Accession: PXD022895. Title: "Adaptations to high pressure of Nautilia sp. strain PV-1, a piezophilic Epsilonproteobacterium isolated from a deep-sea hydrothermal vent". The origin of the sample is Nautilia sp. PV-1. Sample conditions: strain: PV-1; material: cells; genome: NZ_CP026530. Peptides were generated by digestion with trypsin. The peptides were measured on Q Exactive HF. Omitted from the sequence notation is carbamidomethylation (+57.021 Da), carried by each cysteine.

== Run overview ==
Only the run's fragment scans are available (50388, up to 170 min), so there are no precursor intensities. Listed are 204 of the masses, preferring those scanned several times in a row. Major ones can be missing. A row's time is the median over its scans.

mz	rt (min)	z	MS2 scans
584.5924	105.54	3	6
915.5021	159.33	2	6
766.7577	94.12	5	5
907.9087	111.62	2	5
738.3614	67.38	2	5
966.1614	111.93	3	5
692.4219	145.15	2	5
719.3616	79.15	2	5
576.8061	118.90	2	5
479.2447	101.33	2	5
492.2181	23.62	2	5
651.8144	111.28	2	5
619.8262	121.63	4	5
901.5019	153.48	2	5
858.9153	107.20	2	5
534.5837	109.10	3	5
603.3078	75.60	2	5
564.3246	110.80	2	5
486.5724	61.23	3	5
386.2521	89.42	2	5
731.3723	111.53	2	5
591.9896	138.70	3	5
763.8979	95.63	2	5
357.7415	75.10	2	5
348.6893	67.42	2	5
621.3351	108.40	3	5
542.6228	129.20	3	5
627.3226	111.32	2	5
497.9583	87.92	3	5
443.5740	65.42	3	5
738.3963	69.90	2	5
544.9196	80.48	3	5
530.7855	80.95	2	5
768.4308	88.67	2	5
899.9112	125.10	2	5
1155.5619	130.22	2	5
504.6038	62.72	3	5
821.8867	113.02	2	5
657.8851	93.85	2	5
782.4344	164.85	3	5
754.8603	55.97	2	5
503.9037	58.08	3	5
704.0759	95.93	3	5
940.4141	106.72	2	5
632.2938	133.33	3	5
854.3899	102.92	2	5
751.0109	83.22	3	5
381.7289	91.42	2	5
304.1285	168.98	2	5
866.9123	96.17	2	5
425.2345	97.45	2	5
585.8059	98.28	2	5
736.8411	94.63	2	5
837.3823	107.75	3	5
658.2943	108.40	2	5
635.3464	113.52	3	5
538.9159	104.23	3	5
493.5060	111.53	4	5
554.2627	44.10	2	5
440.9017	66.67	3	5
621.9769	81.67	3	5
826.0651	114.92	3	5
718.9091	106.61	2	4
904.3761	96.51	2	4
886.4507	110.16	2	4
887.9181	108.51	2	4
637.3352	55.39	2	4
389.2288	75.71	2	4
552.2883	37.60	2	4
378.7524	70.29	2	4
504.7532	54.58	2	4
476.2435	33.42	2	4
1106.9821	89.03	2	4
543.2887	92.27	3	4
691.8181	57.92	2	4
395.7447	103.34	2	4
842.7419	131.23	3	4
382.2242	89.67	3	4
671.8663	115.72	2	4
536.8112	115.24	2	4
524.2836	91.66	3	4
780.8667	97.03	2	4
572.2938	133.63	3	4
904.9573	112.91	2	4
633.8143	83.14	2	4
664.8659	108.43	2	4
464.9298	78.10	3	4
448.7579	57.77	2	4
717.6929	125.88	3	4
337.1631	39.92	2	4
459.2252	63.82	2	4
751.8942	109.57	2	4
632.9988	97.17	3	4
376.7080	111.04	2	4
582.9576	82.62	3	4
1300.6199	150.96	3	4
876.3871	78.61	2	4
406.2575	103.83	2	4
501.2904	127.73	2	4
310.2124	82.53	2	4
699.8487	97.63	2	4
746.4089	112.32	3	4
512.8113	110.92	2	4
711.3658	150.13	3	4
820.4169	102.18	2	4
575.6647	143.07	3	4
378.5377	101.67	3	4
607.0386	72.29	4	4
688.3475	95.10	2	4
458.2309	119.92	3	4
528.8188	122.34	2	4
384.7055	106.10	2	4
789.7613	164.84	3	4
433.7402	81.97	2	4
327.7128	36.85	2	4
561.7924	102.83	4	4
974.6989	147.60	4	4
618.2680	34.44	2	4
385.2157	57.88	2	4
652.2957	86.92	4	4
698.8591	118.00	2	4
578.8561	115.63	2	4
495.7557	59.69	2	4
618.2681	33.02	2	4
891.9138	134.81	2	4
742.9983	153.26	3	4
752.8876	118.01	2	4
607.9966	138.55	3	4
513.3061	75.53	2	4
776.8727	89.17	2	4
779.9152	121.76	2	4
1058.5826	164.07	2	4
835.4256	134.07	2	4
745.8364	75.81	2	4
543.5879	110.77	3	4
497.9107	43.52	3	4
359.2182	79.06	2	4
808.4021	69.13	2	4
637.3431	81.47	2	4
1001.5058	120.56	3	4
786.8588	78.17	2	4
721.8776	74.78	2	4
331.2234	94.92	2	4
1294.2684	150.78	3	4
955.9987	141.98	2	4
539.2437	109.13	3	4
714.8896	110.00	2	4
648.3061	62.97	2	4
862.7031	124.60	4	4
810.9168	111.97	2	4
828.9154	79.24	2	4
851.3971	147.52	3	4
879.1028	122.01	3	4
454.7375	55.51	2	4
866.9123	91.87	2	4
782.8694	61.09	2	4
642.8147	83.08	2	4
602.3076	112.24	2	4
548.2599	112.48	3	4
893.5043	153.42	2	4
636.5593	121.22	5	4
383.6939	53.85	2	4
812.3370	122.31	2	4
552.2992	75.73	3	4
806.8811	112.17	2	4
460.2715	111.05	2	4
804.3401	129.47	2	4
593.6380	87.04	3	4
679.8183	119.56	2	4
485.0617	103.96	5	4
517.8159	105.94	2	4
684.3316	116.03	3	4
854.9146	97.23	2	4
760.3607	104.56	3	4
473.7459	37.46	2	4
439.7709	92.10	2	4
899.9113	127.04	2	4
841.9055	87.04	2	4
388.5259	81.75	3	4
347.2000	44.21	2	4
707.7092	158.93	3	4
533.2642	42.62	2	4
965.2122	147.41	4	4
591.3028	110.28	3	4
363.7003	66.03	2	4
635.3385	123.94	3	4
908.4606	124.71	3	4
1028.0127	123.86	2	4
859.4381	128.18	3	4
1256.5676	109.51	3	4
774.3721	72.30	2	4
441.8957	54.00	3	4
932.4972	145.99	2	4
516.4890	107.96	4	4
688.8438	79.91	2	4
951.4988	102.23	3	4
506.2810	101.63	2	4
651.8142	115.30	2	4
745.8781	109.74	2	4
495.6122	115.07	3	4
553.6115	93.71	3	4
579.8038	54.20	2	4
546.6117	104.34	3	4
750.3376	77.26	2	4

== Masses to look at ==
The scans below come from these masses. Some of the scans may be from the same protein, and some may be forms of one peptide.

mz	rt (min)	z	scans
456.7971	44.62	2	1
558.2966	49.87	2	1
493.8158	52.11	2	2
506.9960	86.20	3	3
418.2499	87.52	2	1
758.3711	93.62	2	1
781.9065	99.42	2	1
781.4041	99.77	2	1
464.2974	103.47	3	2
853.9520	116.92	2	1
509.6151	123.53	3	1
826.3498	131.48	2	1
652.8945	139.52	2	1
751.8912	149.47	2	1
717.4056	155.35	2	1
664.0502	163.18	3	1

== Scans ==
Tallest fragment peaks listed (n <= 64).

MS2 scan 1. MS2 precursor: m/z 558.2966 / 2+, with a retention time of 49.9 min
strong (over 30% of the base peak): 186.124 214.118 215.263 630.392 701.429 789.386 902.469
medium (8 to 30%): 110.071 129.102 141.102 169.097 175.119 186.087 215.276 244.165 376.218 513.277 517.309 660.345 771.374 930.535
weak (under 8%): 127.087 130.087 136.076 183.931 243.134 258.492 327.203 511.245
Peptide call: NVIEFHGTAK
Assignment confidence: high, 98%
From: protein acetyllysine N-acetyltransferase (NAMH_0804, B9L9A0, Nautilia profundicola)
Peaks accounted for:
376.218 → y4
513.277 → y5
660.345 → y6
789.386 → y7
902.469 → y8
214.118 → b2
327.203 → b3
129.102 → y1-H2O
130.087 → y1-NH3
771.374 → y7-H2O
186.124 → a2
243.134 → int. IE
110.071 → H immonium
Probable co-eluting peptide: GQTQALAVATR (2+), giving y1 175.119, b2 186.087, y5 517.309, y6 630.392, y7 701.429, y9 930.535

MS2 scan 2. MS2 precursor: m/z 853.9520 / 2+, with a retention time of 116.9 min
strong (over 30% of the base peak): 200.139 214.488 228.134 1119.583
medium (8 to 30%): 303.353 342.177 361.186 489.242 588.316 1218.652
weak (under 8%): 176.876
Peptide call: NINFVSQTDTEVIVK
Assignment confidence: fairly high, 90%
From: Glutamine--fructose-6-phosphate aminotransferase [isomerizing] (glmS, B9L6I4, Nautilia profundicola)
Peaks accounted for:
1119.583 → y10
1218.652 → y11
228.134 → b2
342.177 → b3
489.242 → b4
588.316 → b5
200.139 → a2
361.186 → int. NFV

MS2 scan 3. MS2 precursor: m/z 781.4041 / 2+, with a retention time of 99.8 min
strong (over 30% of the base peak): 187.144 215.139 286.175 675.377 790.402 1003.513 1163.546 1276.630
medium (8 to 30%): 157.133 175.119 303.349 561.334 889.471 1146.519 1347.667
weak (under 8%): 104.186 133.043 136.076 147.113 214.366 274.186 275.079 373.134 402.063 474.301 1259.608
Peptide call: TLALCNVDNSSIVR
Assignment confidence: high, 99%
From: Glutamine--fructose-6-phosphate aminotransferase [isomerizing] (glmS, B9L6I4, Nautilia profundicola)
Peaks accounted for:
175.119 → y1
274.186 → y2
474.301 → y4
561.334 → y5
675.377 → y6
790.402 → y7
889.471 → y8
1003.513 → y9
1163.546 → y10
1276.630 → y11
1347.667 → y12
215.139 → b2
286.175 → b3
1146.519 → y10-NH3
1259.608 → y11-NH3
187.144 → a2
275.079 → int. CN
133.043 → C(cam) immonium

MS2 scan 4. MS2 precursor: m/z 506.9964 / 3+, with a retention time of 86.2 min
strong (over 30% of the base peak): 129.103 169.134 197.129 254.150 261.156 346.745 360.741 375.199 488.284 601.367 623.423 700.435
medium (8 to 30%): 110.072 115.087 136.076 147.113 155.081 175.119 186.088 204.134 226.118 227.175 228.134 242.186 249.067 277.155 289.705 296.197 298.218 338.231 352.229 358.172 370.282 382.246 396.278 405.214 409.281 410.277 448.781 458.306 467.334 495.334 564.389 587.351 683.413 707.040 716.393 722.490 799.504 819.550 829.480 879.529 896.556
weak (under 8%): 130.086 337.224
Peptide call: KLKPGVPVVLLNNK
Assignment confidence: high, 99%
From: Hydrogenase accessory protein HypB (hypB, B9L932, Nautilia profundicola)
Peaks accounted for:
147.113 → y1
261.156 → y2
375.199 → y3
488.284 → y4
601.367 → y5
700.435 → y6
799.504 → y7
896.556 → y8
448.781 → y8^2
242.186 → b2
370.282 → b3
467.334 → b4
623.423 → b6
360.741 → b7^2
819.550 → b8
410.277 → b8^2
129.103 → y1-H2O
130.086 → y1-NH3
358.172 → y3-NH3
683.413 → y6-NH3
879.529 → y8-NH3
352.229 → b7-NH3^2
155.081 → int. PG
169.134 → int. VP-CO
197.129 → int. VP
227.175 → int. LL
228.134 → int. LN
254.150 → int. PGV
296.197 → int. VPV
382.246 → int. KPGV
409.281 → int. PVVL

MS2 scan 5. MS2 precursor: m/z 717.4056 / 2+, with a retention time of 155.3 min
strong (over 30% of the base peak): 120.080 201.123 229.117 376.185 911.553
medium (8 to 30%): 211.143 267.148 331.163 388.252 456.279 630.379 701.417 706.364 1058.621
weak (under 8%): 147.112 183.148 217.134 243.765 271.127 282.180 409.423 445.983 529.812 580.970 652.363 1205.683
Peptide call: DIFFPLALEGALK
Assignment confidence: high, 99%
From: Glutamine--fructose-6-phosphate aminotransferase [isomerizing] (glmS, B9L6I4, Nautilia profundicola)
Peaks accounted for:
147.112 → y1
388.252 → y4
630.379 → y6
701.417 → y7
911.553 → y9
456.279 → y9^2
1058.621 → y10
529.812 → y10^2
1205.683 → y11
229.117 → b2
376.185 → b3
201.123 → a2
183.148 → int. PL-CO
211.143 → int. PL
282.180 → int. PLA
120.080 → F immonium

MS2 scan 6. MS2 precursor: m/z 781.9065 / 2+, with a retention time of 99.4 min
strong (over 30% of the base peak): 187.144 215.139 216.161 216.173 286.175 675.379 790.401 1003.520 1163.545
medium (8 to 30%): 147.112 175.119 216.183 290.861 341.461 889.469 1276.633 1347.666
Peptide call: TLALCNVDNSSIVR picked at isotope +1
Assignment confidence: high, 99%
From: Glutamine--fructose-6-phosphate aminotransferase [isomerizing] (glmS, B9L6I4, Nautilia profundicola)
Peaks accounted for:
175.119 → y1
675.379 → y6
790.401 → y7
889.469 → y8
1003.520 → y9
1163.545 → y10
1276.633 → y11
1347.666 → y12
215.139 → b2
286.175 → b3
187.144 → a2

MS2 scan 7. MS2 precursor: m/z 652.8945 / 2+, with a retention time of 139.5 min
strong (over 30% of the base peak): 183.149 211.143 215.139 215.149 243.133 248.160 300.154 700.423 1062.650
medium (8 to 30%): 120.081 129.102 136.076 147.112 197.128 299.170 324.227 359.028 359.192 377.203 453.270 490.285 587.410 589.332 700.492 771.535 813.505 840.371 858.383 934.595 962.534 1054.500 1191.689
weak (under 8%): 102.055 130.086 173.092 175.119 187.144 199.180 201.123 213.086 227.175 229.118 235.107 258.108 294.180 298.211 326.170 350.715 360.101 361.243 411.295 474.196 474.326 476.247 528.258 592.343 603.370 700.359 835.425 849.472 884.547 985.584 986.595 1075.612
Peptide call: unknown

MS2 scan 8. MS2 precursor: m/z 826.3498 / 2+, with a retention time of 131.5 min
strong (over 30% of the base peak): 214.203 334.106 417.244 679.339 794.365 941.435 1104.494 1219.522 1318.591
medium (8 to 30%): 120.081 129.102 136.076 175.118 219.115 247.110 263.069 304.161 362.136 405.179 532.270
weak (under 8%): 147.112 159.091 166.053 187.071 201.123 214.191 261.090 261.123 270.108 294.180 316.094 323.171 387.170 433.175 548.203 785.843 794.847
Peptide call: ADM(ox)VDYFDFN(deam)IER
Assignment confidence: high, 99%
From: Hydrogenase accessory protein HypB (hypB, B9L932, Nautilia profundicola)
Peaks accounted for:
175.118 → y1
304.161 → y2
417.244 → y3
532.270 → y4
679.339 → y5
794.365 → y6
941.435 → y7
1104.494 → y8
1219.522 → y9
1318.591 → y10
187.071 → b2
334.106 → b3
433.175 → b4
548.203 → b5
270.108 → b3-CH4SO
316.094 → b3-H2O
405.179 → a4
219.115 → int. M(ox)V-CO
247.110 → int. M(ox)V
263.069 → int. DM(ox)
362.136 → int. DM(ox)V
120.081 → F immonium
136.076 → Y immonium

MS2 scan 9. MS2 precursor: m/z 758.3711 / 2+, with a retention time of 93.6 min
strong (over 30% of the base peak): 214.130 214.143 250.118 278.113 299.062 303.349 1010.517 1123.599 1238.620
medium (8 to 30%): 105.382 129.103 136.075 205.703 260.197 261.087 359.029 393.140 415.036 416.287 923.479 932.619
Peptide call: unidentified

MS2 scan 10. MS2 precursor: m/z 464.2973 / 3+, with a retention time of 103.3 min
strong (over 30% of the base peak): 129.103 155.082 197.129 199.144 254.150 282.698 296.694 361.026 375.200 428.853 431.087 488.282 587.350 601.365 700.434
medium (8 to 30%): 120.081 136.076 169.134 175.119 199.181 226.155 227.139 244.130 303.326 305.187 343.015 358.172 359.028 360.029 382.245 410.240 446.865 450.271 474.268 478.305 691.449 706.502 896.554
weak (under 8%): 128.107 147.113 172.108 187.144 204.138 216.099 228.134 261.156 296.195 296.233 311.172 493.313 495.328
Against scan 4, the neutral mass is about 128.10 Da lighter. The peaks in common include scan 4's y1, y2, y3, y4, y5, y6 and y8. Shifted by that mass, divided by the ion's charge: scan 4's b6 to 495.328 (b5 here), b7^2 to 296.694 (b6^2 here), b8 to 691.449 (b7 here).
Peptide call: LKPGVPVVLLNNK
Assignment confidence: high, 99%
From: Hydrogenase accessory protein HypB (hypB, B9L932, Nautilia profundicola)
Peaks accounted for:
147.113 → y1
261.156 → y2
375.200 → y3
488.282 → y4
601.365 → y5
700.434 → y6
896.554 → y8
495.328 → b5
296.694 → b6^2
691.449 → b7
129.103 → y1-H2O
244.130 → y2-NH3
358.172 → y3-NH3
478.305 → b5-NH3
254.150 → int. PGV
296.195 → int. VPV
382.245 → int. KPGV
450.271 → int. PGVPV

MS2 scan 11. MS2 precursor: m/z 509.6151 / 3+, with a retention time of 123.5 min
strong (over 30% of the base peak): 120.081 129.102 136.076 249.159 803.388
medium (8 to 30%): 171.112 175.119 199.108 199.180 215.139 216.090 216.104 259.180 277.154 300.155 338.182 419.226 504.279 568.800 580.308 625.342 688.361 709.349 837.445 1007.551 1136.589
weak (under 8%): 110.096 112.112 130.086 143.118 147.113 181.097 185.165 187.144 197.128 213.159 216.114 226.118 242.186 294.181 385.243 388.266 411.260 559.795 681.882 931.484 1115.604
Peptide call: YLIEGLKELEYR picked at isotope +1
Assignment confidence: high, 99%
From: Glutamine--fructose-6-phosphate aminotransferase [isomerizing] (glmS, B9L6I4, Nautilia profundicola)
Peaks accounted for:
175.119 → y1
338.182 → y2
580.308 → y4
709.349 → y5
837.445 → y6
419.226 → y6^2
1007.551 → y8
504.279 → y8^2
1136.589 → y9
568.800 → y9^2
625.342 → y10^2
681.882 → y11^2
277.154 → b2
559.795 → y9-H2O^2
249.159 → a2
143.118 → int. GL-CO
171.112 → int. GL
242.186 → int. LK
300.155 → int. IEG
136.076 → Y immonium

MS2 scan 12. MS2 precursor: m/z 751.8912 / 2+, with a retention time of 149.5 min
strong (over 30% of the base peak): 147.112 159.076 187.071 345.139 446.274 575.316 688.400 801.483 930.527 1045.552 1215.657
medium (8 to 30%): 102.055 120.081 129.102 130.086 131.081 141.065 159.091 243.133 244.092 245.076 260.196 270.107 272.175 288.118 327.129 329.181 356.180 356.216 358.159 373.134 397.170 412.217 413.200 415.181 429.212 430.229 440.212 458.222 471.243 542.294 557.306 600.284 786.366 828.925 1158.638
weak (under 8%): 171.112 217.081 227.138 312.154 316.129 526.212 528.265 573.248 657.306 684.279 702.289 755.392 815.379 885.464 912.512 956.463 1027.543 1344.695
Peptide call: none found

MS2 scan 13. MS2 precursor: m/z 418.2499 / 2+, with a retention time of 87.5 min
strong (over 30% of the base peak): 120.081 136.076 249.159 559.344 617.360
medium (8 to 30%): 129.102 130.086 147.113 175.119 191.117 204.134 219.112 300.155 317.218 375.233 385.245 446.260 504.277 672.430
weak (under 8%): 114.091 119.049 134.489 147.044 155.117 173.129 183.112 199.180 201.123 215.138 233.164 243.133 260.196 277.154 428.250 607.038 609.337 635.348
Peptide call: YLIEGLK
Assignment confidence: high, 99%
From: Glutamine--fructose-6-phosphate aminotransferase [isomerizing] (glmS, B9L6I4, Nautilia profundicola)
Peaks accounted for:
147.113 → y1
260.196 → y2
317.218 → y3
446.260 → y4
559.344 → y5
672.430 → y6
277.154 → b2
129.102 → y1-H2O
130.086 → y1-NH3
428.250 → y4-H2O
249.159 → a2
215.138 → int. IE-CO
243.133 → int. IE
300.155 → int. IEG
136.076 → Y immonium

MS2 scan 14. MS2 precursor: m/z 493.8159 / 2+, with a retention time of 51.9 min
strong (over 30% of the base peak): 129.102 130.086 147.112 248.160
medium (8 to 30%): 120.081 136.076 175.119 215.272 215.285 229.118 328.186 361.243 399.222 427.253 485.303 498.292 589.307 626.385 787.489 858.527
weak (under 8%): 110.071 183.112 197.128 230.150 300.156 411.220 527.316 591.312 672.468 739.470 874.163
Peptide call: KADIVVITK
Assignment confidence: high, 99%
From: Hydrogenase accessory protein HypB (hypB, B9L932, Nautilia profundicola)
Peaks accounted for:
147.112 → y1
248.160 → y2
361.243 → y3
672.468 → y6
787.489 → y7
858.527 → y8
527.316 → b5
626.385 → b6
739.470 → b7
129.102 → y1-H2O
130.086 → y1-NH3
230.150 → y2-H2O
183.112 → b2-NH3
411.220 → b4-NH3
485.303 → parent-NH3^2
229.118 → int. DI
300.156 → int. ADI
328.186 → int. DIV
399.222 → int. ADIV
427.253 → int. DIVV

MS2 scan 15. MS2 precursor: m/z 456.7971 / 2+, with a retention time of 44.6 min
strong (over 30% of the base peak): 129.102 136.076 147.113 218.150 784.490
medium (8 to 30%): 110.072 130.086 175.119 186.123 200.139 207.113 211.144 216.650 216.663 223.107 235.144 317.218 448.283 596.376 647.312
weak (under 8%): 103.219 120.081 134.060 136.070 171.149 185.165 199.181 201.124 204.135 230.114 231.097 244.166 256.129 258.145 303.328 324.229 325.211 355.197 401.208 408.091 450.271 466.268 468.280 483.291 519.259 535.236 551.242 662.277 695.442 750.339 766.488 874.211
Peptide call: KGSPLIVAK
Assignment confidence: high, 99%
From: Glutamine--fructose-6-phosphate aminotransferase [isomerizing] (glmS, B9L6I4, Nautilia profundicola)
Peaks accounted for:
147.113 → y1
218.150 → y2
317.218 → y3
784.490 → y8
186.123 → b2
483.291 → b5
596.376 → b6
695.442 → b7
766.488 → b8
129.102 → y1-H2O
130.086 → y1-NH3
200.139 → y2-H2O
201.124 → y2-NH3
256.129 → b3-NH3
466.268 → b5-NH3
448.283 → parent-NH3^2
324.229 → int. PLI
355.197 → int. GSPL

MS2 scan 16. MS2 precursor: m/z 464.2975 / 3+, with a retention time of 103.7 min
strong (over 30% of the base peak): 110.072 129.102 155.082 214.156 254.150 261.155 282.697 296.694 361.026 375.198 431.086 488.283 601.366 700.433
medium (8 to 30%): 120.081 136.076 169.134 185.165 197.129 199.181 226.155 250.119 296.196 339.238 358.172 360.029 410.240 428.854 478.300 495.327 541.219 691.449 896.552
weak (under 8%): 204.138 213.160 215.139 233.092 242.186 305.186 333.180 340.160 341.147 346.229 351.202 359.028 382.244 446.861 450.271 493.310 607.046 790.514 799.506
The same precursor as scan 10 and at about the same time. The peaks in common include that scan's b6^2, b7, y2, y3, y4, y5, y6 and y8.
Peptide call: LKPGVPVVLLNNK
Assignment confidence: high, 99%
From: Hydrogenase accessory protein HypB (hypB, B9L932, Nautilia profundicola)
Peaks accounted for:
261.155 → y2
375.198 → y3
488.283 → y4
601.366 → y5
700.433 → y6
799.506 → y7
896.552 → y8
242.186 → b2
339.238 → b3
495.327 → b5
296.694 → b6^2
691.449 → b7
346.229 → b7^2
790.514 → b8
129.102 → y1-H2O
358.172 → y3-NH3
478.300 → b5-NH3
254.150 → int. PGV
296.196 → int. VPV
351.202 → int. PGVP
382.244 → int. KPGV
450.271 → int. PGVPV

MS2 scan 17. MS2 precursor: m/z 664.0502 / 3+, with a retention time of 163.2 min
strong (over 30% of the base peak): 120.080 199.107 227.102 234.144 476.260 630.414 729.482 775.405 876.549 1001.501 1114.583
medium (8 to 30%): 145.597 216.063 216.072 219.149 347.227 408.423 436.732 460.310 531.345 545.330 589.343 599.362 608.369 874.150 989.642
Peptide call: HGPIALADPELFVVALLSK
Assignment confidence: high, 99%
From: Glutamine--fructose-6-phosphate aminotransferase [isomerizing] (glmS, B9L6I4, Nautilia profundicola)
Peaks accounted for:
234.144 → y2
347.227 → y3
460.310 → y4
531.345 → y5
630.414 → y6
729.482 → y7
876.549 → y8
989.642 → y9
608.369 → y11^2
476.260 → b5
589.343 → b6
775.405 → b8
436.732 → b9^2
1001.501 → b10
1114.583 → b11
599.362 → y11-H2O^2
199.107 → int. PE-CO
227.102 → int. PE
120.080 → F immonium

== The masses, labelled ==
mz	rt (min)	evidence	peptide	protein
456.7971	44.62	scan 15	KGSPLIVAK	glmS
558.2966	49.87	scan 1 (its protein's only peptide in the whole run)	NVIEFHGTAK	protein acetyllysine N-acetyltransferase (B9L9A0) (rests on one peptide)
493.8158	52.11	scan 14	KADIVVITK	hypB
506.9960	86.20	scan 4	KLKPGVPVVLLNNK	hypB
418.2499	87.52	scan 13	YLIEGLK	glmS
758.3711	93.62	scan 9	no label	-
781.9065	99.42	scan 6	TLALCNVDNSSIVR picked at isotope +1	glmS
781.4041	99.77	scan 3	TLALCNVDNSSIVR	glmS
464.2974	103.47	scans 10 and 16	LKPGVPVVLLNNK	hypB
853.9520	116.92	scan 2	NINFVSQTDTEVIVK	glmS
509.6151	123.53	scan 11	YLIEGLKELEYR picked at isotope +1	glmS
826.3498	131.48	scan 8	ADM(ox)VDYFDFN(deam)IER	hypB
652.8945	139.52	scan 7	no label	-
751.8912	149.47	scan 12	no label	-
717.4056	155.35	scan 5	DIFFPLALEGALK	glmS
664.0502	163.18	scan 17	HGPIALADPELFVVALLSK	glmS

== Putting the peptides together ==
- Scans 2, 3, 5, 6, 11, 13, 15 and 17: 7 peptides of Glutamine--fructose-6-phosphate aminotransferase [isomerizing] (glmS, B9L6I4, Nautilia profundicola). These scans cover residues 16-27, 116-130, 173-181, 364-377, 458-470 and 489-507 of its 590 residues.
- Scans 4, 8, 10, 14 and 16: 4 peptides of Hydrogenase accessory protein HypB (hypB, B9L932, Nautilia profundicola). These scans cover residues 170-191 and 198-211 of its 236 residues.